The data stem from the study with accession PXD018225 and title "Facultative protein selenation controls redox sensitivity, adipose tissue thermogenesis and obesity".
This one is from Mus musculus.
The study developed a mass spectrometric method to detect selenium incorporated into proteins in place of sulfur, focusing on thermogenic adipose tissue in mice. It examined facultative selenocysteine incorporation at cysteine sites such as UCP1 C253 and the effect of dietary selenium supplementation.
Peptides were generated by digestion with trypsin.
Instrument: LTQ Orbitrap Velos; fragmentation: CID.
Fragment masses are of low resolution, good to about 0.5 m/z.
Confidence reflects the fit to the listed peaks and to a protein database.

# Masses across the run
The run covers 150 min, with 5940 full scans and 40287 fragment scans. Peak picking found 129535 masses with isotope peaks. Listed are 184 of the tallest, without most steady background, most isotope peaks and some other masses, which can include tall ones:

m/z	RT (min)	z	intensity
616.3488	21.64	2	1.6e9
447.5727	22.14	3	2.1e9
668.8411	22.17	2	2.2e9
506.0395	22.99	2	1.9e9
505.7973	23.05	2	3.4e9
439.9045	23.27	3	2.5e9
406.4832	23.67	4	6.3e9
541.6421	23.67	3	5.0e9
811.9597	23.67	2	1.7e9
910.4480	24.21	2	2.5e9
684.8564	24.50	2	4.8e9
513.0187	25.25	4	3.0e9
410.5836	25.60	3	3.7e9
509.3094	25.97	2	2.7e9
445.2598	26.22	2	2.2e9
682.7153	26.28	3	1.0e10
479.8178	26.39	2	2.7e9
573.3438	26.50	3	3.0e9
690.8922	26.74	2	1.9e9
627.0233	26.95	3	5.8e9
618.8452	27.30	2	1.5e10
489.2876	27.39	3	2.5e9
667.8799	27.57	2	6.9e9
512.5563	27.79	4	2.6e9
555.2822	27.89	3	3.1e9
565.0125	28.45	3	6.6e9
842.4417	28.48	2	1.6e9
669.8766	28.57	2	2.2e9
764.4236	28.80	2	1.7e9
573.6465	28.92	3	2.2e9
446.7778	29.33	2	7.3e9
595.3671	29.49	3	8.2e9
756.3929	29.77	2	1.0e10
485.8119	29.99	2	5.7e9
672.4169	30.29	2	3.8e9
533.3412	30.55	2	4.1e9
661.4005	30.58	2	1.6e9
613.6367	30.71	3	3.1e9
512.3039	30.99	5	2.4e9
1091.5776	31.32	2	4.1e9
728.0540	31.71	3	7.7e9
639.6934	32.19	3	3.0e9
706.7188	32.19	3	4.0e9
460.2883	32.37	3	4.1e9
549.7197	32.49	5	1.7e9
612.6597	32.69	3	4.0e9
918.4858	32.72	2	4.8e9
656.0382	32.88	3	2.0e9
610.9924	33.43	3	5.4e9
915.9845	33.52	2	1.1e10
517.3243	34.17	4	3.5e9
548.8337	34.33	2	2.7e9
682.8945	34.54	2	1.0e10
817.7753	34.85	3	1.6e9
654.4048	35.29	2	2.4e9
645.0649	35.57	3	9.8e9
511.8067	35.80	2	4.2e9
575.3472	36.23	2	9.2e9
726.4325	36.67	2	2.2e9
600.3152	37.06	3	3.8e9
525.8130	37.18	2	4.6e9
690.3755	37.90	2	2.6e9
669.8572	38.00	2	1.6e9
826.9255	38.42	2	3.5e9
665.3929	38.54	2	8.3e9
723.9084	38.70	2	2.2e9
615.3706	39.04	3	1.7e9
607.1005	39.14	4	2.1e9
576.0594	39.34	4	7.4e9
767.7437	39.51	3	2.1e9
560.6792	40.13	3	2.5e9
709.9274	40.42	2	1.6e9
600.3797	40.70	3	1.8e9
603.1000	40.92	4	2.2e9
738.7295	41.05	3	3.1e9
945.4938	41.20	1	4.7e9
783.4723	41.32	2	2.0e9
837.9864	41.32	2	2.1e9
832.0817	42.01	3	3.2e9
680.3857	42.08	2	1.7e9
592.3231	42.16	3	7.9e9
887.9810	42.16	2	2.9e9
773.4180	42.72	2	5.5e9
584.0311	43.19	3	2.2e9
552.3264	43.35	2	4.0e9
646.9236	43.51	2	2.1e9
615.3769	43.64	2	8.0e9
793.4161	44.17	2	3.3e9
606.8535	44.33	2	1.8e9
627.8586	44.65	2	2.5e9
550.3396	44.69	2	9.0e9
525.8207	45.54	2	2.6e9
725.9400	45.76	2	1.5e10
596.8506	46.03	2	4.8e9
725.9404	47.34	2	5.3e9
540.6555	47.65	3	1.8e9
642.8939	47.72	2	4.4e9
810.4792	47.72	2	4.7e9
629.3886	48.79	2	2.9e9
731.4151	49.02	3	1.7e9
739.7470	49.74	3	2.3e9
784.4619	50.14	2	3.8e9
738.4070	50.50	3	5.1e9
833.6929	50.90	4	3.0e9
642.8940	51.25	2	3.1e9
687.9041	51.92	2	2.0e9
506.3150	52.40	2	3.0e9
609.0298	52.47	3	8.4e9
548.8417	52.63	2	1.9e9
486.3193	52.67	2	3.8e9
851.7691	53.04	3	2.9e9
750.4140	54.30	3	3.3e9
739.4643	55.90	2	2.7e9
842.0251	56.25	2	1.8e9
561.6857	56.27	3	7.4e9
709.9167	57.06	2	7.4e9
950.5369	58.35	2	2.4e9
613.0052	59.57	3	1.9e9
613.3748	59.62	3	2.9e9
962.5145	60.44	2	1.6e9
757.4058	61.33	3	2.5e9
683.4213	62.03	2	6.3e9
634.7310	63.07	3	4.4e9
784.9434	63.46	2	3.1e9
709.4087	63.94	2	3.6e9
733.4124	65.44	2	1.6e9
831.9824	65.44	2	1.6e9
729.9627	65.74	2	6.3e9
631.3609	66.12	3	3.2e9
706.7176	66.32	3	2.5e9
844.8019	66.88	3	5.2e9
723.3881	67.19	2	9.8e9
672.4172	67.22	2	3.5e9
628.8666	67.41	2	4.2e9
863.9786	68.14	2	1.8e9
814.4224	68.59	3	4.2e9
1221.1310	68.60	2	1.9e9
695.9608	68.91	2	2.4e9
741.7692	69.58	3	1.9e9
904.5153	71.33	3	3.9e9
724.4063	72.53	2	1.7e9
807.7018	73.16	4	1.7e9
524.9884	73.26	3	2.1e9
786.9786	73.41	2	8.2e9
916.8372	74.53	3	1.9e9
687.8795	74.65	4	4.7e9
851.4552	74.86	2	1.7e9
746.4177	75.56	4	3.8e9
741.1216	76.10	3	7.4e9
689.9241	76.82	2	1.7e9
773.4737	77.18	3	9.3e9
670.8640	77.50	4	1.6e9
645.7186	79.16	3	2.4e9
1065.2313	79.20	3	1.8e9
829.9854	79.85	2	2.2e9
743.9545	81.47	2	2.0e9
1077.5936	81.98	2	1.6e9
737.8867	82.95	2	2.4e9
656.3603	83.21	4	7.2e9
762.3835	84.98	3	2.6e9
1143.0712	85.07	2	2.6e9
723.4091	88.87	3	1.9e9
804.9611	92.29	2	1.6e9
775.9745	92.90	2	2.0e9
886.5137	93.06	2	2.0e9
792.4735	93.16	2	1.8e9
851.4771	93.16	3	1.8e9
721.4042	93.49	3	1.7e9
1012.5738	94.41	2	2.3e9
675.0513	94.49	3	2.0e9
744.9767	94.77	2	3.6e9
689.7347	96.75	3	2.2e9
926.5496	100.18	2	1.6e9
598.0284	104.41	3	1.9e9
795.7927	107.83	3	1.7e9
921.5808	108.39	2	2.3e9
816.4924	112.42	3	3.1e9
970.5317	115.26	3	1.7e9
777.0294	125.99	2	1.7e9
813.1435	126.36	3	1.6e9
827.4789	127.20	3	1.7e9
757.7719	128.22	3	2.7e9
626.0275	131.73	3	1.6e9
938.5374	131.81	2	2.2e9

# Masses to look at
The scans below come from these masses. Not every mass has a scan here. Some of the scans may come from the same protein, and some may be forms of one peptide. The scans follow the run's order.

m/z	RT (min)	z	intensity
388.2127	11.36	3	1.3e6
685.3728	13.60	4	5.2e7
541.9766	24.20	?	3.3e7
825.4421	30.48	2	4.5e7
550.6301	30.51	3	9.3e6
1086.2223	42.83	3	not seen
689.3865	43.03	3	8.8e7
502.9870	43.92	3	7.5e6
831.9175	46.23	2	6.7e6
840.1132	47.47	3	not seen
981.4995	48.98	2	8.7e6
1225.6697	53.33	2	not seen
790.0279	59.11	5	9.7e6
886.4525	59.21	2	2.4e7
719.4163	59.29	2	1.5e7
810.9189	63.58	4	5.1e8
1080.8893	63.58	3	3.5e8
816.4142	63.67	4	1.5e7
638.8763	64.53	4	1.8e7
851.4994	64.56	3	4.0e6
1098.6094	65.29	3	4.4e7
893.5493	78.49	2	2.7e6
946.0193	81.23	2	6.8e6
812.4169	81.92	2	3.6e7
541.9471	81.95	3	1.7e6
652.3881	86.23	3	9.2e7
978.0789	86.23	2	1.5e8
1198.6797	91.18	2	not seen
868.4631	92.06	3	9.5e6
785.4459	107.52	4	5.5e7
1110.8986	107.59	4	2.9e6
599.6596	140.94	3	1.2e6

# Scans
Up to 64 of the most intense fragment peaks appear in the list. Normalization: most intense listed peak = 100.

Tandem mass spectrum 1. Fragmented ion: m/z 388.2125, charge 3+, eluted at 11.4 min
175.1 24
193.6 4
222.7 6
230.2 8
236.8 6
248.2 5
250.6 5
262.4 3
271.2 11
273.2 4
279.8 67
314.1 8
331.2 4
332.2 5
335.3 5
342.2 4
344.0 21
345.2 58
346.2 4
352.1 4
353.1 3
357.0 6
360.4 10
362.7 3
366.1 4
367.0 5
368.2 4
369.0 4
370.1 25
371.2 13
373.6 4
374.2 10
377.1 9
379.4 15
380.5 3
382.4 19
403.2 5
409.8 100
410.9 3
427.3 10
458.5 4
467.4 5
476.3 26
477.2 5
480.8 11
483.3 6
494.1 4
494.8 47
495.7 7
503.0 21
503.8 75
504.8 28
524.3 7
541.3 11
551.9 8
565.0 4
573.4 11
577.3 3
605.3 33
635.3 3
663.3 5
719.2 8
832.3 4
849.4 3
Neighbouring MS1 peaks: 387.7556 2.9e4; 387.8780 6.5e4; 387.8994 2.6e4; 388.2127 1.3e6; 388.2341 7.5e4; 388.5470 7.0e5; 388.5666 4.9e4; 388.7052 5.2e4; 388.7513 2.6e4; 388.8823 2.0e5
Peak labels: 175.1 -> y1, 279.8 -> y4²⁺, 314.1 -> y2-NH3, 331.2 -> y2, 344.0 -> y5²⁺, 345.2 -> b1, 360.4 -> b4²⁺, 382.4 -> precursor-H2O³⁺, 409.8 -> y6²⁺, 427.3 -> y3-NH3, 476.3 -> b2, 477.2 -> b2 13C, 494.8 -> b6²⁺, 541.3 -> y4-NH3, 577.3 -> a3, 605.3 -> b3, 719.2 -> b4, 832.3 -> b5
Match: [TMT6plex]-DMENLRR
ID confidence: near certain
Protein: Kinectin (Ktn1, Q61595)

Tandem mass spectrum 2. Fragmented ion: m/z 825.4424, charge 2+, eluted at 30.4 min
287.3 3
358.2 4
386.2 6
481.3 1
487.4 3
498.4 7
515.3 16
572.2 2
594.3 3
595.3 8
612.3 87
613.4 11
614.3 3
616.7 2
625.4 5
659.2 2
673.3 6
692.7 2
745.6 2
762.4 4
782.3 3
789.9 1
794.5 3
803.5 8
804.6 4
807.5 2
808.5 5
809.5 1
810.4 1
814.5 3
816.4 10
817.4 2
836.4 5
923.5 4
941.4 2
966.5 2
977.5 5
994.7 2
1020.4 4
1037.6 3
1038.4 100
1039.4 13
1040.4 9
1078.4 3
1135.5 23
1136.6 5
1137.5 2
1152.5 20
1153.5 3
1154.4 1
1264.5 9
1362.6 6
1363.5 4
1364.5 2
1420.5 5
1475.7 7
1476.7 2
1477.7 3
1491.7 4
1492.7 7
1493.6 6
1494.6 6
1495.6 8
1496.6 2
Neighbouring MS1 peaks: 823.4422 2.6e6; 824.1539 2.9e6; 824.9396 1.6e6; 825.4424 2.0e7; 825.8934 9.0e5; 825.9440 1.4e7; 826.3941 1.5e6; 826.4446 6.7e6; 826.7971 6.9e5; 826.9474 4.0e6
Peak labels: 287.3 -> b1, 358.2 -> a2, 386.2 -> b2, 487.4 -> a3, 498.4 -> y4, 515.3 -> b3, 572.2 -> b4, 594.3 -> y5-H2O, 595.3 -> y5-NH3, 612.3 -> y5, 613.4 -> y5 13C, 673.3 -> b5, 808.5 -> a6, 814.5 -> y7, 816.4 -> precursor-H2O²⁺, 836.4 -> b6, 923.5 -> b7, 977.5 -> y8, 1020.4 -> b8-H2O, 1038.4 -> b8, 1039.4 -> b8 13C, 1078.4 -> y9, 1135.5 -> y10, 1136.6 -> y10 13C, 1152.5 -> b9, 1153.5 -> b9 13C, 1264.5 -> y11, 1362.6 -> b11, 1363.5 -> b11 13C, 1475.7 -> b12, 1476.7 -> b12 13C
Match: [TMT6plex]-GVEGTYSDNPIIR
ID confidence: near certain
Protein: N-acetylglucosamine-1-phosphotransferase subunits alpha/beta (Gnptab, Q69ZN6)

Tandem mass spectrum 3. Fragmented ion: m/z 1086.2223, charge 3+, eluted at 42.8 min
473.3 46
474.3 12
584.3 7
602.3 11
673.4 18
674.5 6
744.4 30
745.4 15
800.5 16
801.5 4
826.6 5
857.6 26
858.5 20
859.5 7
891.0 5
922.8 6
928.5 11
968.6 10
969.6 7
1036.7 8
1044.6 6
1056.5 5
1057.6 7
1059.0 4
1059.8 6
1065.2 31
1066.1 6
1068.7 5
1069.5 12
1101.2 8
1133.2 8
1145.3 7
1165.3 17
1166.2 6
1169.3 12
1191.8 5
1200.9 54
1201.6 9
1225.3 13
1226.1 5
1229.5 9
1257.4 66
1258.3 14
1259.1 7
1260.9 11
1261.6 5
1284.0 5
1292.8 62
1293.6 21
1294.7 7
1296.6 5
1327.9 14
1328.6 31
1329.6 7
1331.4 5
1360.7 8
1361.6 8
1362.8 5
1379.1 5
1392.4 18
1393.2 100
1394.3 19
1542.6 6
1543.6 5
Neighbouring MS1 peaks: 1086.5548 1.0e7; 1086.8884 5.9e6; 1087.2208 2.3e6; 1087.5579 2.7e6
Peak labels: 473.3 -> y2, 474.3 -> y2 13C, 584.3 -> y3-H2O, 602.3 -> y3, 673.4 -> y4, 674.5 -> y4 13C, 744.4 -> y5, 745.4 -> y5 13C, 800.5 -> b4 or b11²⁺, 857.6 -> y6, 928.5 -> y7, 968.6 -> b6, 969.6 -> b6 13C, 1036.7 -> b14²⁺, 1056.5 -> y8, 1101.2 -> b15²⁺, 1165.3 -> b16²⁺, 1200.9 -> b17²⁺, 1229.5 -> y19²⁺, 1257.4 -> b18²⁺, 1292.8 -> b19²⁺, 1328.6 -> b20²⁺, 1392.4 -> b21²⁺, 1542.6 -> y11, 1543.6 -> y11 13C
Match: [TMT6plex]-K[TMT6plex]AAAPAPEEEM[Oxidation]DEC[Nethylmaleimide]EQALAAEPK[TMT6plex]
ID confidence: near certain
Protein: Elongation factor 1-gamma (Eef1g, Q9D8N0)

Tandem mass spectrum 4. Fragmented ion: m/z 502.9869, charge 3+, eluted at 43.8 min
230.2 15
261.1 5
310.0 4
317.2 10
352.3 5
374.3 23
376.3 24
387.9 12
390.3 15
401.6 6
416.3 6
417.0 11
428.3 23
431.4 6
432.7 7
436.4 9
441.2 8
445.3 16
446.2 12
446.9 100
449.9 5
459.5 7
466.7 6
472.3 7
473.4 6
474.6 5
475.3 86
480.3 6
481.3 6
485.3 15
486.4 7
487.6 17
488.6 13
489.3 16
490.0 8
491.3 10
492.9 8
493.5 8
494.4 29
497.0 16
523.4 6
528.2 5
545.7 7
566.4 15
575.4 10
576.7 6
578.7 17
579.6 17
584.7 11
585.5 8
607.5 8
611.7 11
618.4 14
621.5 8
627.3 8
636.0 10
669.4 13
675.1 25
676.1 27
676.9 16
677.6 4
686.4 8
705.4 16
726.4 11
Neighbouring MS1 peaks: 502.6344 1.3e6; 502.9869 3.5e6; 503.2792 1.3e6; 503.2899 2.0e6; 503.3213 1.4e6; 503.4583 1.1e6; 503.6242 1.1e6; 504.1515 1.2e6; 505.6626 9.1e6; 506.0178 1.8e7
Peak labels: 352.3 -> b4²⁺, 376.3 -> y1, 431.4 -> y6²⁺, 445.3 -> b6²⁺, 481.3 -> b2-H2O, 566.4 -> b8²⁺, 618.4 -> y3, 705.4 -> y4
Match: [TMT6plex]-RLFGVSLEK[TMT6plex]
ID confidence: very likely
Protein: Thioredoxin reductase 3 (Txnrd3, Q99MD6)

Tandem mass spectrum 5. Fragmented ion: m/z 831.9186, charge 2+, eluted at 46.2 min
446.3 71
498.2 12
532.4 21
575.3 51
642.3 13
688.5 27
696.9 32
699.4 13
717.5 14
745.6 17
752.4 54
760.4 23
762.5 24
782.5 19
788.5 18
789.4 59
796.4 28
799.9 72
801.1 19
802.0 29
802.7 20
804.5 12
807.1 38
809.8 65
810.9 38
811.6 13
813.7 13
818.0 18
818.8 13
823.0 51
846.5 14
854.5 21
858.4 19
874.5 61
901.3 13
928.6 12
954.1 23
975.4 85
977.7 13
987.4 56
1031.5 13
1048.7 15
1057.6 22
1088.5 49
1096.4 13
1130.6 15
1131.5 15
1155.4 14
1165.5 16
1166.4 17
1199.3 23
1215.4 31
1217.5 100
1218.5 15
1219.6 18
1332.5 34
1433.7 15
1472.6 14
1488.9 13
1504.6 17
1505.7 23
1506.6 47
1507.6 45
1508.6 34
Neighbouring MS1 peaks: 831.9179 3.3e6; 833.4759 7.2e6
Peak labels: 446.3 -> b2, 575.3 -> b3, 688.5 -> b4, 717.5 -> a5, 745.6 -> b5, 789.4 -> y6, 823.0 -> precursor-H2O²⁺, 874.5 -> b6, 975.4 -> y8, 987.4 -> b7, 1088.5 -> y9, 1215.4 -> b8, 1217.5 -> y10, 1218.5 -> y10 13C, 1332.5 -> y11, 1488.9 -> b11
Match: [TMT6plex]-TDEIGEIC[Nethylmaleimide]VSSR
ID confidence: near certain
Protein: Disco-interacting protein 2 homolog B (Dip2b, Q3UH60)

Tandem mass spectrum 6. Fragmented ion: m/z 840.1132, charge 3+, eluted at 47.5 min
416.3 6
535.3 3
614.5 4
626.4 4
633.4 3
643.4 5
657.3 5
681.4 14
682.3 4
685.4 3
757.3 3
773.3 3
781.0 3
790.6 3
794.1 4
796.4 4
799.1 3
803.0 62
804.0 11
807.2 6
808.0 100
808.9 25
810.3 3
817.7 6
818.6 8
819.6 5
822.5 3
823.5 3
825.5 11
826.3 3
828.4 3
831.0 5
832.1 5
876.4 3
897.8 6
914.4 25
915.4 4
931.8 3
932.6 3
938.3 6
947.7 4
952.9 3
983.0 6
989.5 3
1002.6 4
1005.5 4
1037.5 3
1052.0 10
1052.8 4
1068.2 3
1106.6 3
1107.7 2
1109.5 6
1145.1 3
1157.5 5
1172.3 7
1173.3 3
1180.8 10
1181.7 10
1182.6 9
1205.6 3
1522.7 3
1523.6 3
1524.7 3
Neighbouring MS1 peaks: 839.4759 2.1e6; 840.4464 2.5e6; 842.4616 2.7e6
Peak labels: 416.3 -> b2, 614.5 -> b4, 681.4 -> y12²⁺, 685.4 -> b5, 757.3 -> b13²⁺, 803.0 -> y15²⁺, 914.4 -> b7, 915.4 -> b7 13C, 947.7 -> b17²⁺, 952.9 -> y18²⁺, 983.0 -> b18²⁺, 1002.6 -> y19²⁺, 1005.5 -> y9, 1052.0 -> y20²⁺, 1106.6 -> y10, 1107.7 -> y10 13C, 1109.5 -> y21²⁺, 1157.5 -> b10, 1205.6 -> y11
Match: [TMT6plex]-ADVVANDAGDRVTPAIVAYSER
ID confidence: near certain
Protein: Heat shock 70 kDa protein 14 (Hspa14, Q99M31)

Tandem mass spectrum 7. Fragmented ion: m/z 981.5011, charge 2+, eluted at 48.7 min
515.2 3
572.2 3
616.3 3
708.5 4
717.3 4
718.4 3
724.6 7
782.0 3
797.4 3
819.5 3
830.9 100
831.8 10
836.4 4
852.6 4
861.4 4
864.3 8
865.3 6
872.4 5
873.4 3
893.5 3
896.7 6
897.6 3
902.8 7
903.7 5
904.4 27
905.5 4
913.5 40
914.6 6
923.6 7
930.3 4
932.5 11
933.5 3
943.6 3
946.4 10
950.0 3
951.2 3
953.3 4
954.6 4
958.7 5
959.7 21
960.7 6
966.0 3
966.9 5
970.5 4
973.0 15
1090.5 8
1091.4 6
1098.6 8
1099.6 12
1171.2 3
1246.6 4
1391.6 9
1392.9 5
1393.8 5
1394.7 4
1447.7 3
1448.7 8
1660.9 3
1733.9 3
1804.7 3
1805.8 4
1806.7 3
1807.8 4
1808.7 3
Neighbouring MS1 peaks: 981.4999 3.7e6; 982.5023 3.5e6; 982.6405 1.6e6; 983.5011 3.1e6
Peak labels: 515.2 -> y4, 616.3 -> b3, 717.3 -> b4, 830.9 -> b10²⁺, 836.4 -> a5, 864.3 -> b5, 872.4 -> y5, 904.4 -> b11²⁺, 943.6 -> b6-H2O, 1090.5 -> b7, 1091.4 -> b7 13C, 1098.6 -> y7, 1447.7 -> b8
Match: [TMT6plex]-TGC[Nethylmaleimide]TFPEK[TMT6plex]PDFH
ID confidence: near certain
Protein: Adenosine kinase (Adk, P55264)

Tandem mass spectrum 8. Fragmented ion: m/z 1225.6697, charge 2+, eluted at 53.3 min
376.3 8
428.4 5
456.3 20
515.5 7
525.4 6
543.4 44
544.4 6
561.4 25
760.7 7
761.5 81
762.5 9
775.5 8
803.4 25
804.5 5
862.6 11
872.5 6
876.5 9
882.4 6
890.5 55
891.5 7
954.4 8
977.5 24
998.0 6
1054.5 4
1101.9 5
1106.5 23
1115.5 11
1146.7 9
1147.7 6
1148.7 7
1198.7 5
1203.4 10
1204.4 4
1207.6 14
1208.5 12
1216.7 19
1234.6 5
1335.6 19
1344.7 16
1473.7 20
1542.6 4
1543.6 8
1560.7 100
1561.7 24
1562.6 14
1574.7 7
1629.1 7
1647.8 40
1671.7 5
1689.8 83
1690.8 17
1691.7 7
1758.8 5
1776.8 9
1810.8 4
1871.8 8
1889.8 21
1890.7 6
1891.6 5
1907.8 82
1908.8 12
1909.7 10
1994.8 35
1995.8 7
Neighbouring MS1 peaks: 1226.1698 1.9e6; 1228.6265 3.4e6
Peak labels: 376.3 -> y1, 428.4 -> a2, 456.3 -> b2, 525.4 -> b3-H2O, 543.4 -> b3, 561.4 -> y3, 761.5 -> y5, 762.5 -> y5 13C, 775.5 -> a5, 803.4 -> b5, 804.5 -> b5 13C, 862.6 -> a6, 872.5 -> b6-H2O, 876.5 -> y6, 890.5 -> b6, 891.5 -> b6 13C, 954.4 -> y15²⁺, 977.5 -> y7, 998.0 -> y16²⁺, 1054.5 -> y17²⁺, 1106.5 -> y8, 1115.5 -> b8, 1198.7 -> b9-H2O, 1234.6 -> y9, 1335.6 -> y10, 1344.7 -> b10, 1473.7 -> b11, 1542.6 -> y12-H2O, 1560.7 -> y12, 1561.7 -> y12 13C, 1574.7 -> b12, 1647.8 -> y13, 1671.7 -> b13-H2O, 1689.8 -> b13, 1690.8 -> b13 13C, 1758.8 -> b14-H2O, 1776.8 -> b14, 1810.8 -> y14, 1871.8 -> b15-H2O, 1907.8 -> y15, 1908.8 -> y15 13C, 1994.8 -> y16, 1995.8 -> y16 13C
Match: [TMT6plex]-LLSPYSPQTQETDSIGQK[TMT6plex]
ID confidence: near certain
Protein: Disco-interacting protein 2 homolog B (Dip2b, Q3UH60)

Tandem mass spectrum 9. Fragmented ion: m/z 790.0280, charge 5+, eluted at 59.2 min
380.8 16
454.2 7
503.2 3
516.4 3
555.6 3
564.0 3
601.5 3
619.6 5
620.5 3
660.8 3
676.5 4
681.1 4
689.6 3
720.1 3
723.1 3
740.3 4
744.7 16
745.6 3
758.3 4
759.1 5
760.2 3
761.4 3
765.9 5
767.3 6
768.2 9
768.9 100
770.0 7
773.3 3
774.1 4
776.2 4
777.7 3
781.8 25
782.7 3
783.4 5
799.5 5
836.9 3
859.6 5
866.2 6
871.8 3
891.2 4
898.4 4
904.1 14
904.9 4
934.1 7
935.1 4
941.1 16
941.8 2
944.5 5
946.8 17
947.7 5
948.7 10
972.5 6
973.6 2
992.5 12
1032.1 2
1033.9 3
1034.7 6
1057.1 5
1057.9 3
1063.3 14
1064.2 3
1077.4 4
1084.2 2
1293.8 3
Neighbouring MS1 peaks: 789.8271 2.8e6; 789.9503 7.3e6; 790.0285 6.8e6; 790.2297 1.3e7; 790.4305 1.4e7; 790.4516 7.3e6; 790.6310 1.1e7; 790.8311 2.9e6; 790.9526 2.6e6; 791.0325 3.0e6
Peak labels: 380.8 -> y3²⁺, 516.4 -> b3, 859.6 -> b6, 904.1 -> y18³⁺, 946.8 -> y19³⁺, 972.5 -> b7, 973.6 -> b7 13C, 992.5 -> y20³⁺, 1063.3 -> b24³⁺, 1293.8 -> b21²⁺
Match: [TMT6plex]-NTALETLHQNSITQVSIYEVDK[TMT6plex]QDC[Nethylmaleimide]RK[TMT6plex]
ID confidence: near certain
Protein: Actin-related protein 2/3 complex subunit 1A (Arpc1a, Q9R0Q6)

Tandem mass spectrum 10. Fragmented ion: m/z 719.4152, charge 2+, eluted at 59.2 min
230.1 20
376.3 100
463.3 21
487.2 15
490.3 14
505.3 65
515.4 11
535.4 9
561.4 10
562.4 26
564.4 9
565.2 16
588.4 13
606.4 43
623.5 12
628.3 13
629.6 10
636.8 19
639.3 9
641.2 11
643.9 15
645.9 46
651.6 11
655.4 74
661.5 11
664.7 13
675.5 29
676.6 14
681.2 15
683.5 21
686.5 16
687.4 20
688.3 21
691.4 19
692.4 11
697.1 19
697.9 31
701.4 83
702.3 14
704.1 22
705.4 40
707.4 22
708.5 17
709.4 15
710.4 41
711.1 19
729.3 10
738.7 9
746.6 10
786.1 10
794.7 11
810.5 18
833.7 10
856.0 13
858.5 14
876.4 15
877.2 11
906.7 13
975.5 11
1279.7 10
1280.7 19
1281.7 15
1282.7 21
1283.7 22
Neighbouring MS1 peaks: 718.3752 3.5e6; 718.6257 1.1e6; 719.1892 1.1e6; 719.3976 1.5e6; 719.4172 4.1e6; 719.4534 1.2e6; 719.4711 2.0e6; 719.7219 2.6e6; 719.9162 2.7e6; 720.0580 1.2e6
Peak labels: 376.3 -> y1, 463.3 -> y2, 487.2 -> a2, 515.4 -> b2, 562.4 -> y3, 628.3 -> b3, 691.4 -> y4-H2O, 692.4 -> y4-H2O 13C, 710.4 -> precursor-H2O²⁺, 729.3 -> b4, 810.5 -> y5, 858.5 -> b5-H2O, 876.4 -> b5, 975.5 -> b6
Match: [TMT6plex]-GC[Nethylmaleimide]LTFVSK[TMT6plex]
ID confidence: near certain
Protein: Actin-related protein 2/3 complex subunit 1A (Arpc1a, Q9R0Q6)

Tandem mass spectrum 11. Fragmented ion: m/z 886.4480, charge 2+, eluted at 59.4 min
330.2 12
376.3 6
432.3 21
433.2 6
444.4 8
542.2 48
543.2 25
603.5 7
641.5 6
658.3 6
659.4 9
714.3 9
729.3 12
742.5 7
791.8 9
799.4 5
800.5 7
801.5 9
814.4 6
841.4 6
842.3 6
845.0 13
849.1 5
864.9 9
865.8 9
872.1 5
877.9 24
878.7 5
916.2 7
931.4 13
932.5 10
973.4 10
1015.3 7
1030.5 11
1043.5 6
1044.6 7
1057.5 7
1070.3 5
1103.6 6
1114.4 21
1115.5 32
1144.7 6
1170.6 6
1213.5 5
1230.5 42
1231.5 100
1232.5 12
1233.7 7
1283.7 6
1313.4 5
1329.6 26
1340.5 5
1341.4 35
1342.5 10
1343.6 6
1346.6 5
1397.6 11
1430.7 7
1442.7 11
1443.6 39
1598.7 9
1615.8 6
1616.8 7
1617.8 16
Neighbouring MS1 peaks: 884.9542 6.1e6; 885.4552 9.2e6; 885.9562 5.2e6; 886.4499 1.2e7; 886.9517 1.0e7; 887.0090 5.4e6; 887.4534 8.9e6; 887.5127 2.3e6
Peak labels: 330.2 -> b2, 432.3 -> y4, 433.2 -> y4 13C, 542.2 -> b4, 658.3 -> y6, 714.3 -> a6, 729.3 -> y7, 841.4 -> b7, 931.4 -> y9, 932.5 -> y9 13C, 1030.5 -> y10, 1043.5 -> b9, 1114.4 -> b10, 1213.5 -> y12-NH3, 1230.5 -> y12, 1340.5 -> b12, 1397.6 -> b13, 1442.7 -> y14, 1598.7 -> y15
Match: [Acetyl]-MRPDSLVMAAPEGSLR
ID confidence: near certain
Protein: Lipase maturation factor 1 (Lmf1, Q3U3R4)

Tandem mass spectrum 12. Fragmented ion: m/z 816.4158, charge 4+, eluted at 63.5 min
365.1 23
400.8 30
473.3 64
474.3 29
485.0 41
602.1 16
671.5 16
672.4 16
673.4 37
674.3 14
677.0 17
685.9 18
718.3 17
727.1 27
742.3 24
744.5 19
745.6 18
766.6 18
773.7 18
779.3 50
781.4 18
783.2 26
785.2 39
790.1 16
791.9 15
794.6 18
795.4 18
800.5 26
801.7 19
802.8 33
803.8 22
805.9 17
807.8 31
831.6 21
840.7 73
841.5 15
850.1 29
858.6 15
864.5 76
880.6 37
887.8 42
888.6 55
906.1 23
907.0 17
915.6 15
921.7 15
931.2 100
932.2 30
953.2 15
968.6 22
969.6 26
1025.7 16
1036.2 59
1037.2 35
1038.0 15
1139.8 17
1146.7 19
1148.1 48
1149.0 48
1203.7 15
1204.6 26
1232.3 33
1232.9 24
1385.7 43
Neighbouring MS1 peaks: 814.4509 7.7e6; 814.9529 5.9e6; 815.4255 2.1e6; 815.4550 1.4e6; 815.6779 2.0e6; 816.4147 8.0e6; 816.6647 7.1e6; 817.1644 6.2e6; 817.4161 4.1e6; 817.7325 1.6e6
Compared with scan 3, this peptide measures about 5.99 Da heavier. The peaks in common include scan 3's b6, y2, y4 and y5. Shifted by that mass, divided by the ion's charge: scan 3's b17²⁺ to 1203.7, y19²⁺ to 1232.3.
Peak labels: 400.8 -> b4²⁺, 473.3 -> y2, 485.0 -> b6²⁺, 673.4 -> y4, 674.3 -> y4 13C, 727.1 -> b10²⁺, 744.5 -> y5, 783.2 -> y11²⁺, 800.5 -> b4, 831.6 -> y12-H2O²⁺, 840.7 -> y12²⁺, 850.1 -> b12²⁺, 880.6 -> b5-NH3, 906.1 -> y13²⁺, 968.6 -> b6, 1148.1 -> y17²⁺, 1203.7 -> b17²⁺, 1232.3 -> y19²⁺
Match: [TMT6plex]-K[TMT6plex]AAAPAPEEEMDEC[Nethylmaleimide]EQALAAEPK[TMT6plex] and a sodium ion in place of a proton (+21.982 Da), position not fixed by the fragments
ID confidence: very likely
Protein: Elongation factor 1-gamma (Eef1g, Q9D8N0)

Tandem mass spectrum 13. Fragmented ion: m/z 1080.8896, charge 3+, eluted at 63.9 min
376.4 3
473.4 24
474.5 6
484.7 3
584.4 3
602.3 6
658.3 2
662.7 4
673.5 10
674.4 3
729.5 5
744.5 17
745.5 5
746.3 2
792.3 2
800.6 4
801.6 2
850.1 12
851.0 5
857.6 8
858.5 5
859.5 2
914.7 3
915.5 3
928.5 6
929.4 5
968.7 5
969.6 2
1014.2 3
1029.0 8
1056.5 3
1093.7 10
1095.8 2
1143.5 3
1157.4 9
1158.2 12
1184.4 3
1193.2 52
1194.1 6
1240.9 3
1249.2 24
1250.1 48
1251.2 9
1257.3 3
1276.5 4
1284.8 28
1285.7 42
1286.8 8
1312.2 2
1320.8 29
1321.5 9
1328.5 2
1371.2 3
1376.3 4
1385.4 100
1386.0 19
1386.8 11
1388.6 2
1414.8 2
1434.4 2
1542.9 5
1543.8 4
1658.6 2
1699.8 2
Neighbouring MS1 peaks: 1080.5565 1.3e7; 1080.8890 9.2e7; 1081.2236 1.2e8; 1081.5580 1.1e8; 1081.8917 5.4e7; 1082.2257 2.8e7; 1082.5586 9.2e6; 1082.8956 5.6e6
Compared with scan 3, the neutral mass is about 16.00 Da lighter. Recurring here: scan 3's y2, y3, y4, y5, y6, y7, y8 and y11. Shifted by that mass, divided by the ion's charge: that scan's b16²⁺ to 1157.4, b18²⁺ to 1249.2, b19²⁺ to 1284.8.
Peak labels: 376.4 -> y1, 473.4 -> y2, 474.5 -> y2 13C, 584.4 -> y3-H2O, 602.3 -> y3, 662.7 -> b9²⁺, 673.5 -> y4, 674.4 -> y4 13C, 729.5 -> b3, 744.5 -> y5, 745.5 -> y5 13C, 800.6 -> b4, 801.6 -> b4 13C, 850.1 -> b12²⁺, 857.6 -> y6, 858.5 -> y6 13C, 914.7 -> b13²⁺, 928.5 -> y7, 968.7 -> b6, 969.6 -> b6 13C, 1056.5 -> y8, 1157.4 -> b16²⁺, 1249.2 -> b18²⁺, 1284.8 -> b19²⁺, 1542.9 -> y11, 1543.8 -> y11 13C
Match: [TMT6plex]-K[TMT6plex]AAAPAPEEEMDEC[Nethylmaleimide]EQALAAEPK[TMT6plex]
ID confidence: near certain
Protein: Elongation factor 1-gamma (Eef1g, Q9D8N0)

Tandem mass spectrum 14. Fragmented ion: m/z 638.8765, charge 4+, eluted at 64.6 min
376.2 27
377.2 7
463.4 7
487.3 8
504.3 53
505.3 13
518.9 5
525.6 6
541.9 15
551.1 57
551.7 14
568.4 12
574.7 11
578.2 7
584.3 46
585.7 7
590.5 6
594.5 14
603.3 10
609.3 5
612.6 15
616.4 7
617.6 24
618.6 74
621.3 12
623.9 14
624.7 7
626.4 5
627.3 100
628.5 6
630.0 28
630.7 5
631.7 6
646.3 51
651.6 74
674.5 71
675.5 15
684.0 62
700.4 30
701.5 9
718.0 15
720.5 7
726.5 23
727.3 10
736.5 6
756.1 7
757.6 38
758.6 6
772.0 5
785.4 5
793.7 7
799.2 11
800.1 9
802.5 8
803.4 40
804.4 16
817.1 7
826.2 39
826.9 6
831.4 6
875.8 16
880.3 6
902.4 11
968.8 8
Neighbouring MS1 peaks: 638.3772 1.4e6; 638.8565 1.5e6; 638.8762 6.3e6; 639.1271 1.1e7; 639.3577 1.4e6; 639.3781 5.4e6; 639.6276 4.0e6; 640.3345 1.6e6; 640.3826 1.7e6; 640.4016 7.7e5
Peak labels: 376.2 -> y1, 377.2 -> y1 13C, 487.3 -> y2-NH3, 504.3 -> y2, 505.3 -> y2 13C, 551.1 -> b10³⁺, 584.3 -> b11³⁺, 618.6 -> y12³⁺, 626.4 -> y9²⁺, 627.3 -> b12³⁺, 646.3 -> b13³⁺, 651.6 -> b7²⁺, 674.5 -> y4, 675.5 -> y4 13C, 684.0 -> b14³⁺, 700.4 -> b4, 701.5 -> b4 13C, 757.6 -> b9²⁺, 803.4 -> y5, 804.4 -> y5 13C, 826.2 -> b10²⁺, 831.4 -> b5, 875.8 -> b11²⁺, 902.4 -> y6
Match: [TMT6plex]-EIIDMIK[TMT6plex]PDHVEGIQK[TMT6plex]
ID confidence: near certain
Protein: Kinectin (Ktn1, Q61595)

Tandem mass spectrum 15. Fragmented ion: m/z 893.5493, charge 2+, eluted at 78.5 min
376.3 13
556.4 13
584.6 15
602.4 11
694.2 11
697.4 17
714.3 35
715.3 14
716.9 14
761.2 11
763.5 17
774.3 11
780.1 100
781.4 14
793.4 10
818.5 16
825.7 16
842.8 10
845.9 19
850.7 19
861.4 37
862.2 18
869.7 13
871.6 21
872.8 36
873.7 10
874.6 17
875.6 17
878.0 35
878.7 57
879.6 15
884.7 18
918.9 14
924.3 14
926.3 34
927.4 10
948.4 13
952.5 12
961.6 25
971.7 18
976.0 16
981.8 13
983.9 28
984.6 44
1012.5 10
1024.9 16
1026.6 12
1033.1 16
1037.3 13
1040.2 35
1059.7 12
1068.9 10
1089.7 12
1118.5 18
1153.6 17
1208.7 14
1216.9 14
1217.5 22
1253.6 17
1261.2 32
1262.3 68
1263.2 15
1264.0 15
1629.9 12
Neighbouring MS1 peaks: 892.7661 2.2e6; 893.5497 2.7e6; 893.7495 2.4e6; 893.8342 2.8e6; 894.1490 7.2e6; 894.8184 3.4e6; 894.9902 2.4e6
Peak labels: 376.3 -> y1, 556.4 -> a3, 584.6 -> b3, 697.4 -> b4, 825.7 -> b5, 874.6 -> y5, 884.7 -> precursor-H2O²⁺, 961.6 -> y6, 1089.7 -> y7, 1153.6 -> b8
Match: [TMT6plex]-LQLLQSLQEQK[TMT6plex]
ID confidence: very likely
Protein: Thyroid hormone receptor interactor 11 (Trip11, B2RY51)

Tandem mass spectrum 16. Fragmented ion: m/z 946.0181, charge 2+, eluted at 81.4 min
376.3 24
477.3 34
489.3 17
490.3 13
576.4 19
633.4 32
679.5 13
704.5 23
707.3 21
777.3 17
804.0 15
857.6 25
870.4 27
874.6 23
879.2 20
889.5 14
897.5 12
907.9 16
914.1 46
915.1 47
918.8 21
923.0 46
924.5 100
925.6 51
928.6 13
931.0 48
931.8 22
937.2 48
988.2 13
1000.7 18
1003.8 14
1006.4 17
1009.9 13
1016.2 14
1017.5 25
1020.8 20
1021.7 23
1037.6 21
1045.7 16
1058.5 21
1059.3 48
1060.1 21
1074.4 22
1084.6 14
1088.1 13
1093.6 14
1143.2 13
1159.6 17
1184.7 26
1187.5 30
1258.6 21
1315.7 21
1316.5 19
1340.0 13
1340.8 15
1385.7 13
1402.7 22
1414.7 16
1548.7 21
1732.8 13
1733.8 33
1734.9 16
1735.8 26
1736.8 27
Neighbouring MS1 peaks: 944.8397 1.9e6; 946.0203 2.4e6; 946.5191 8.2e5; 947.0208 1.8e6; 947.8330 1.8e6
Peak labels: 376.3 -> y1, 477.3 -> y2, 576.4 -> y3 or b4, 633.4 -> y4, 704.5 -> y5, 707.3 -> b5, 870.4 -> b6, 874.6 -> y7, 937.2 -> precursor-H2O²⁺, 1017.5 -> b7, 1021.7 -> y8, 1074.4 -> b8, 1159.6 -> a9, 1184.7 -> y9, 1187.5 -> b9, 1258.6 -> b10, 1315.7 -> b11 or y10, 1414.7 -> b12
Match: [TMT6plex]-TGGMMYFGLAGVTK[TMT6plex]
ID confidence: near certain
Protein: Disco-interacting protein 2 homolog B (Dip2b, Q3UH60)

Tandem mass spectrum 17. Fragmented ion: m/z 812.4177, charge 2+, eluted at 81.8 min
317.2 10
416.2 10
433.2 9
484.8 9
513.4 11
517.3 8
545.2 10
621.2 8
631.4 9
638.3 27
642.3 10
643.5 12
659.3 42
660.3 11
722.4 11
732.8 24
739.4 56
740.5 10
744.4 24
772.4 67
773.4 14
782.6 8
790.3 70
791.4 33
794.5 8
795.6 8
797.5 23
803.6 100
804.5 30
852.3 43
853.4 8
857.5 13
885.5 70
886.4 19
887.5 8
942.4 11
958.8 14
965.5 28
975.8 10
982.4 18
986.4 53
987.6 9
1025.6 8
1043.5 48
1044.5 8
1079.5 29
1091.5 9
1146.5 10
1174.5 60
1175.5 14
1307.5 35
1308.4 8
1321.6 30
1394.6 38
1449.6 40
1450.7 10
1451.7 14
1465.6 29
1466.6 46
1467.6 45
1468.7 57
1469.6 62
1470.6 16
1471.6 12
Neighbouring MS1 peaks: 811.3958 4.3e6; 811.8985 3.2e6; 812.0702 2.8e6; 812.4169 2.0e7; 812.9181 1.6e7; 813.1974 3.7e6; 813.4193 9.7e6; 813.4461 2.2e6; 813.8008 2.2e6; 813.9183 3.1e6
Peak labels: 317.2 -> b1, 433.2 -> y3-NH3, 517.3 -> a2, 545.2 -> b2, 621.2 -> y5-NH3, 631.4 -> a3, 638.3 -> y5, 642.3 -> b3-NH3, 659.3 -> b3, 660.3 -> b3 13C, 739.4 -> y6, 740.5 -> y6 13C, 744.4 -> a4, 772.4 -> b4, 773.4 -> b4 13C, 803.6 -> precursor-H2O²⁺, 852.3 -> y7, 853.4 -> y7 13C, 885.5 -> b5, 886.4 -> b5 13C, 965.5 -> y8, 986.4 -> b6, 987.6 -> b6 13C, 1025.6 -> b7-H2O, 1043.5 -> b7, 1044.5 -> b7 13C, 1079.5 -> y9, 1146.5 -> a8, 1174.5 -> b8, 1175.5 -> b8 13C, 1307.5 -> y10, 1308.4 -> y10 13C, 1321.6 -> b9, 1449.6 -> b10, 1450.7 -> b10 13C
Match: [TMT6plex]-SC[Nethylmaleimide]NLITGMFQR
ID confidence: near certain
Protein: Elongation factor 1-gamma (Eef1g, Q9D8N0)

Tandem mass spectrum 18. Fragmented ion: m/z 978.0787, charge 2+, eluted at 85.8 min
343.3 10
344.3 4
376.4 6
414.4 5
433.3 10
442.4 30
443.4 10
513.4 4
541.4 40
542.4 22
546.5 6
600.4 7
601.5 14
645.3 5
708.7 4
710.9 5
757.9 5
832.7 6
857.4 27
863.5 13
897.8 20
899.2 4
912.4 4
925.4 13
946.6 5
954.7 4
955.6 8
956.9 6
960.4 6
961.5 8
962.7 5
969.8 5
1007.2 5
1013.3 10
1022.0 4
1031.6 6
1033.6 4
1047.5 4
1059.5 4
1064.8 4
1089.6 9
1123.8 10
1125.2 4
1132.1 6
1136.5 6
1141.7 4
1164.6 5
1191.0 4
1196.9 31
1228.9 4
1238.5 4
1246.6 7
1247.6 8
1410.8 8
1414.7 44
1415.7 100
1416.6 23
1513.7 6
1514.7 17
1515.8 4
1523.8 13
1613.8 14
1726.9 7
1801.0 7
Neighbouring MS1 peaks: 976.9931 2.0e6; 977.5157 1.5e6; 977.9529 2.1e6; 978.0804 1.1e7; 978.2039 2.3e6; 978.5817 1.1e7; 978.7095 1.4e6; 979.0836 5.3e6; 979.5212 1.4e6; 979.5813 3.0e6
Peak labels: 343.3 -> b1, 376.4 -> y1, 414.4 -> a2, 433.3 -> y2, 442.4 -> b2, 443.4 -> b2 13C, 513.4 -> a3, 541.4 -> b3, 546.5 -> y3, 1031.6 -> y7, 1141.7 -> y8-H2O, 1246.6 -> y9, 1414.7 -> y11
Match: [TMT6plex]-LVVPASQC[Nethylmaleimide]GSLIGK[TMT6plex]
ID confidence: near certain
Protein: Poly(rC)-binding protein 2 (Pcbp2, Q61990) (or a close relative)

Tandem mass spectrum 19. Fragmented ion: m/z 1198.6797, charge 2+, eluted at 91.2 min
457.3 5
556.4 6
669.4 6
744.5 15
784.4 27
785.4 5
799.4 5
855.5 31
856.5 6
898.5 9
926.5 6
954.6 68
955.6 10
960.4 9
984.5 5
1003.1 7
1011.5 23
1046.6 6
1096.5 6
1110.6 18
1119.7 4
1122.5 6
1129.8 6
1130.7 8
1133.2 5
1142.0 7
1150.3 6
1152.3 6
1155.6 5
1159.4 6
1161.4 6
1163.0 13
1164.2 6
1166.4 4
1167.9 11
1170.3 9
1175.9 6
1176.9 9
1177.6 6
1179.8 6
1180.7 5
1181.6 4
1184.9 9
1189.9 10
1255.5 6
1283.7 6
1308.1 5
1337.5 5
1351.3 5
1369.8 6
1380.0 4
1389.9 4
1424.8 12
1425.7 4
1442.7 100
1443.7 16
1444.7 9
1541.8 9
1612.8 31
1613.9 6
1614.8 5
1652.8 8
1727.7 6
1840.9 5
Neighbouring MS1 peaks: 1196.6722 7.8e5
Peak labels: 457.3 -> b2, 556.4 -> b3, 669.4 -> b4, 744.5 -> y5, 784.4 -> b5, 785.4 -> b5 13C, 855.5 -> b6, 856.5 -> b6 13C, 926.5 -> a7, 954.6 -> b7, 955.6 -> b7 13C, 960.4 -> y7, 1130.7 -> y9, 1189.9 -> precursor-H2O²⁺, 1424.8 -> y12-H2O, 1442.7 -> y12, 1443.7 -> y12 13C, 1541.8 -> y13, 1612.8 -> y14, 1613.9 -> y14 13C, 1652.8 -> b14, 1727.7 -> y15, 1840.9 -> y16
Match: [TMT6plex]-VQVLDAVPTNGLTDAD[Dehydrated]VTK[TMT6plex]
ID confidence: toss-up
Alternative assignments: [TMT6plex]-VQVLDAVPTNGLTDADVT[Dehydrated]K[TMT6plex] (toss-up)
The doubt is over which residue is modified.
Protein: 1-acyl-sn-glycerol-3-phosphate acyltransferase beta (Agpat2, Q8K3K7)

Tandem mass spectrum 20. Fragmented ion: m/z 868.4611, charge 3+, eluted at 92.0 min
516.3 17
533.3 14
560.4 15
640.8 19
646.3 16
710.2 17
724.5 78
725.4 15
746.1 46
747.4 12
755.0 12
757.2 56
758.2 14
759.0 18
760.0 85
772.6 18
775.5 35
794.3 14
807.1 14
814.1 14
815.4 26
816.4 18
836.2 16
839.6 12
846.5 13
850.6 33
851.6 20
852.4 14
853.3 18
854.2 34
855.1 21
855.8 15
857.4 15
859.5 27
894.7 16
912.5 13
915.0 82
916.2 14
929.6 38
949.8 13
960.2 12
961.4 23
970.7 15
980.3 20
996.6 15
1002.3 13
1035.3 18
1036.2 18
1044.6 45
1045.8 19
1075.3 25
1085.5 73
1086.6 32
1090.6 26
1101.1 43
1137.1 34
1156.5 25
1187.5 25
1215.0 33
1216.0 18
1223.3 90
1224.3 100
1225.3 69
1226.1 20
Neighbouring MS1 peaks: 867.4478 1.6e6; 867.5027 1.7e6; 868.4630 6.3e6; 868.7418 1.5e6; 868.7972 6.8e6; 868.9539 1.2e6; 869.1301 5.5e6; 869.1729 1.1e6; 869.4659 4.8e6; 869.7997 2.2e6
Peak labels: 516.3 -> y3, 533.3 -> b3, 646.3 -> b4, 724.5 -> b8²⁺, 746.1 -> y5, 757.2 -> y10²⁺ or b5-H2O, 760.0 -> b9²⁺, 775.5 -> b5, 915.0 -> y12²⁺, 929.6 -> b12²⁺, 961.4 -> b6, 980.3 -> b13²⁺, 1044.6 -> b14²⁺, 1085.5 -> y8, 1086.6 -> y8 13C, 1090.6 -> b7, 1101.1 -> b15²⁺, 1137.1 -> y16²⁺, 1156.5 -> y9, 1215.0 -> b16²⁺
Match: [TMT6plex]-TAMLEWEK[TMT6plex]APLETELC[Nethylmaleimide]R
ID confidence: near certain
Protein: Thyroid hormone receptor interactor 11 (Trip11, B2RY51)

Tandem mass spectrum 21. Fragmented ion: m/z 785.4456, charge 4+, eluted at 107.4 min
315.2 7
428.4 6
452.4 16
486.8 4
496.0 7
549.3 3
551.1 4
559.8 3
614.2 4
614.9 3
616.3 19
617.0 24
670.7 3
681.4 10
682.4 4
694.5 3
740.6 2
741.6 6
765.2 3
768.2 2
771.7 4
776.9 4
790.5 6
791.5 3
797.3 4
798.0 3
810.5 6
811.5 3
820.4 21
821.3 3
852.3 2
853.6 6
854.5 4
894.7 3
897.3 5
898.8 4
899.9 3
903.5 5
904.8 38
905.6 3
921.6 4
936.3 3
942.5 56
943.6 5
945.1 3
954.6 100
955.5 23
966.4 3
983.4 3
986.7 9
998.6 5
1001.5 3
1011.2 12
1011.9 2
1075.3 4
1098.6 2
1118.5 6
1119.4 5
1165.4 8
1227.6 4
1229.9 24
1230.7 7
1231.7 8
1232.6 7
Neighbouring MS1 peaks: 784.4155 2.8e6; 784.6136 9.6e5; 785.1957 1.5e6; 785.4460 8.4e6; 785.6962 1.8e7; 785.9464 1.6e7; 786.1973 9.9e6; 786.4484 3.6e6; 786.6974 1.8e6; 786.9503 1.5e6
Peak labels: 315.2 -> y3, 428.4 -> y4, 452.4 -> b6²⁺, 549.3 -> b3, 616.3 -> b9²⁺, 681.4 -> y7, 682.4 -> y7 13C, 776.9 -> y13²⁺, 790.5 -> b5, 791.5 -> b5 13C, 810.5 -> y8, 811.5 -> y8 13C, 903.5 -> b6, 954.6 -> y16²⁺, 986.7 -> b16²⁺, 1011.2 -> y17²⁺, 1075.3 -> y18²⁺, 1165.4 -> b17²⁺, 1229.9 -> b18²⁺, 1231.7 -> b9, 1232.6 -> b9 13C
Match: [TMT6plex]-ATFLQISQIPQ[Deamidated]ENSAIK[TMT6plex]EPGVLPAQ
ID confidence: toss-up
Alternative assignments: [TMT6plex]-ATFLQISQIPQEN[Deamidated]SAIK[TMT6plex]EPGVLPAQ (long shot)
The doubt is over which residue is modified.
Protein: 1-acyl-sn-glycerol-3-phosphate acyltransferase beta (Agpat2, Q8K3K7)

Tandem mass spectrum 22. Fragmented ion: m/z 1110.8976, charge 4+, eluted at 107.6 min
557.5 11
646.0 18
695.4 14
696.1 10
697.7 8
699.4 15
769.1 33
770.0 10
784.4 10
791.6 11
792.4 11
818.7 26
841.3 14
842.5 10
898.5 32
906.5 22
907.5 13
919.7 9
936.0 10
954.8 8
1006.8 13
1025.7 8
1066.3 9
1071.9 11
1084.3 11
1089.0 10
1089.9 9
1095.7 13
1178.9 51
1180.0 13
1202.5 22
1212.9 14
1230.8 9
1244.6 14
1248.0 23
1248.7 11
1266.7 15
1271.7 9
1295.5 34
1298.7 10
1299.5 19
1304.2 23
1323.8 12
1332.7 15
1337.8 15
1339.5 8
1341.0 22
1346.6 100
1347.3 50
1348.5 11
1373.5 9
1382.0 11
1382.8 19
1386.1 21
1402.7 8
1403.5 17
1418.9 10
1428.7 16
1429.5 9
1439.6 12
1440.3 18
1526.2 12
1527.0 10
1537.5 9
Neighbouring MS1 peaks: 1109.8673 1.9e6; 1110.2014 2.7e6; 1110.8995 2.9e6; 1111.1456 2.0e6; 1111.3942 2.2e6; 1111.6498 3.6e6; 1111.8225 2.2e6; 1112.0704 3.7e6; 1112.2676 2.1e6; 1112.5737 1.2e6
Peak labels: 557.5 -> b3, 646.0 -> b10²⁺, 695.4 -> b11²⁺, 699.4 -> y4, 769.1 -> b12²⁺, 791.6 -> b5, 818.7 -> b13²⁺, 906.5 -> b6, 907.5 -> b6 13C, 954.8 -> y12²⁺, 1178.9 -> y25³⁺, 1266.7 -> b19²⁺, 1295.5 -> y28³⁺, 1346.6 -> y17²⁺, 1402.7 -> y18²⁺, 1526.2 -> y20²⁺
Match: [TMT6plex]-TILPHDPTADVFVIPAEEK[TMT6plex]PVEIQWVK[TMT6plex]PEPK[TMT6plex] via the M+1 peak
ID confidence: very likely
Protein: Ribosome biogenesis protein BRX1 homolog (Brix1, Q9DCA5)

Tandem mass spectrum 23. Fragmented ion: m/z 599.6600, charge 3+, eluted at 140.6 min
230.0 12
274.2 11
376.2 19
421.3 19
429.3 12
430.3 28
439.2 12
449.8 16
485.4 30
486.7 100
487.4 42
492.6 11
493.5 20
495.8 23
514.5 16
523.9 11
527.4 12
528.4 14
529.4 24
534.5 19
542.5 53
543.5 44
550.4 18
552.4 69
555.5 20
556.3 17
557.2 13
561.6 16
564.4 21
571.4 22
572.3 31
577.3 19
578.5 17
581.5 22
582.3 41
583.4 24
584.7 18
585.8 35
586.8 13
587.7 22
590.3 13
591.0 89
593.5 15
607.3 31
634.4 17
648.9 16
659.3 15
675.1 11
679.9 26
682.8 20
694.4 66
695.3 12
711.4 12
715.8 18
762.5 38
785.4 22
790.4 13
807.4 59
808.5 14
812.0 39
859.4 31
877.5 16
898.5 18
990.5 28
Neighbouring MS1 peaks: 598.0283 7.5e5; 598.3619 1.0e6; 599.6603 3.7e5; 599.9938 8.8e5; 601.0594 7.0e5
Peak labels: 274.2 -> y2, 421.3 -> y3, 430.3 -> b2, 439.2 -> b6²⁺, 486.7 -> b7-H2O²⁺, 552.4 -> b8²⁺, 590.3 -> y4-NH3, 607.3 -> y4, 659.3 -> b4, 679.9 -> b10-H2O²⁺, 694.4 -> y5, 695.3 -> y5 13C, 762.5 -> b11²⁺, 790.4 -> b5, 807.4 -> y6, 808.5 -> y6 13C, 812.0 -> b12²⁺, 877.5 -> b6, 990.5 -> b7
Match: [TMT6plex]-TVDNMSIISWFVR
ID confidence: near certain
Protein: 1-acyl-sn-glycerol-3-phosphate acyltransferase beta (Agpat2, Q8K3K7)

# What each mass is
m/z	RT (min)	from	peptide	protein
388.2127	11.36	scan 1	[TMT6plex]-DMENLRR	Ktn1
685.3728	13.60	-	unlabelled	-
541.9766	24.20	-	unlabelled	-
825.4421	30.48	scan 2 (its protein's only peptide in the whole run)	[TMT6plex]-GVEGTYSDNPIIR	Gnptab (rests on one peptide)
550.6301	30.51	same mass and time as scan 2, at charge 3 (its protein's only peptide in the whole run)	[TMT6plex]-GVEGTYSDNPIIR	Gnptab (rests on one peptide)
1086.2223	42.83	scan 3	[TMT6plex]-K[TMT6plex]AAAPAPEEEM[Oxidation]DEC[Nethylmaleimide]EQALAAEPK[TMT6plex]	Eef1g
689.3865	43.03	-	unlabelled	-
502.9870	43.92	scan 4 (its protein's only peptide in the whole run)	[TMT6plex]-RLFGVSLEK[TMT6plex]	Txnrd3 (rests on one peptide)
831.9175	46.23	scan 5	[TMT6plex]-TDEIGEIC[Nethylmaleimide]VSSR	Dip2b
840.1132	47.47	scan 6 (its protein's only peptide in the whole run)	[TMT6plex]-ADVVANDAGDRVTPAIVAYSER	Hspa14 (rests on one peptide)
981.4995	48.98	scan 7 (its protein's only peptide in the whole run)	[TMT6plex]-TGC[Nethylmaleimide]TFPEK[TMT6plex]PDFH	Adk (rests on one peptide)
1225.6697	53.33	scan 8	[TMT6plex]-LLSPYSPQTQETDSIGQK[TMT6plex]	Dip2b
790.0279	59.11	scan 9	[TMT6plex]-NTALETLHQNSITQVSIYEVDK[TMT6plex]QDC[Nethylmaleimide]RK[TMT6plex]	Arpc1a
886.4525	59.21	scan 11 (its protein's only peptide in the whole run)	[Acetyl]-MRPDSLVMAAPEGSLR	Lmf1 (rests on one peptide)
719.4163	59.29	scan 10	[TMT6plex]-GC[Nethylmaleimide]LTFVSK[TMT6plex]	Arpc1a
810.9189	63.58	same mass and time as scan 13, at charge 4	[TMT6plex]-K[TMT6plex]AAAPAPEEEMDEC[Nethylmaleimide]EQALAAEPK[TMT6plex]	Eef1g
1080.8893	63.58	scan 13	[TMT6plex]-K[TMT6plex]AAAPAPEEEMDEC[Nethylmaleimide]EQALAAEPK[TMT6plex]	Eef1g
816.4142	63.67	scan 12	[TMT6plex]-K[TMT6plex]AAAPAPEEEMDEC[Nethylmaleimide]EQALAAEPK[TMT6plex] and a sodium ion in place of a proton (+21.982 Da), position not fixed by the fragments	Eef1g
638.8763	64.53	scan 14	[TMT6plex]-EIIDMIK[TMT6plex]PDHVEGIQK[TMT6plex]	Ktn1
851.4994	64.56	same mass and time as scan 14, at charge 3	[TMT6plex]-EIIDMIK[TMT6plex]PDHVEGIQK[TMT6plex]	Ktn1
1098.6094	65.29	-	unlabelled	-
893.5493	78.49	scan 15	[TMT6plex]-LQLLQSLQEQK[TMT6plex]	Trip11
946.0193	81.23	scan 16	[TMT6plex]-TGGMMYFGLAGVTK[TMT6plex]	Dip2b
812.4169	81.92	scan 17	[TMT6plex]-SC[Nethylmaleimide]NLITGMFQR	Eef1g
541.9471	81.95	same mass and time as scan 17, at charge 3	[TMT6plex]-SC[Nethylmaleimide]NLITGMFQR	Eef1g
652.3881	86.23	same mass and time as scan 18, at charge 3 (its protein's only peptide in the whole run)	[TMT6plex]-LVVPASQC[Nethylmaleimide]GSLIGK[TMT6plex]	Pcbp2 (or a close relative) (rests on one peptide)
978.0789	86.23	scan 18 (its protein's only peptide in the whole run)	[TMT6plex]-LVVPASQC[Nethylmaleimide]GSLIGK[TMT6plex]	Pcbp2 (or a close relative) (rests on one peptide)
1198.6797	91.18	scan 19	[TMT6plex]-VQVLDAVPTNGLTDAD[Dehydrated]VTK[TMT6plex] (site uncertain)	Agpat2
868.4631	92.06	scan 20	[TMT6plex]-TAMLEWEK[TMT6plex]APLETELC[Nethylmaleimide]R	Trip11
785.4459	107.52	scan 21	[TMT6plex]-ATFLQISQIPQ[Deamidated]ENSAIK[TMT6plex]EPGVLPAQ (site uncertain)	Agpat2
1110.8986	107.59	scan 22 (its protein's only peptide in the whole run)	[TMT6plex]-TILPHDPTADVFVIPAEEK[TMT6plex]PVEIQWVK[TMT6plex]PEPK[TMT6plex] via the M+1 peak	Brix1 (rests on one peptide)
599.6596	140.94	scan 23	[TMT6plex]-TVDNMSIISWFVR	Agpat2

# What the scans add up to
- Scans 1 and 14: 2 peptides of Kinectin (Ktn1, Q61595). These scans cover residues 253-268 and 1174-1180 of its 1327 residues.
- Scans 3, 12, 13 and 17: 2 peptides of Elongation factor 1-gamma (Eef1g, Q9D8N0). These scans cover residues 253-275 and 338-348 of its 437 residues.
- Scans 5, 8 and 16: 3 peptides of Disco-interacting protein 2 homolog B (Dip2b, Q3UH60). These scans cover residues 48-65 and 744-769 of its 1574 residues.
- Scans 9 and 10: 2 peptides of Actin-related protein 2/3 complex subunit 1A (Arpc1a, Q9R0Q6). These scans cover residues 278-285 and 316-342 of its 370 residues.
- Scans 15 and 20: 2 peptides of Thyroid hormone receptor interactor 11 (Trip11, B2RY51). These scans cover residues 708-724 and 924-934 of its 1976 residues.
- Scans 19, 21 and 23: 3 peptides of 1-acyl-sn-glycerol-3-phosphate acyltransferase beta (Agpat2, Q8K3K7). These scans cover residues 56-68, 225-243 and 254-278 of its 278 residues.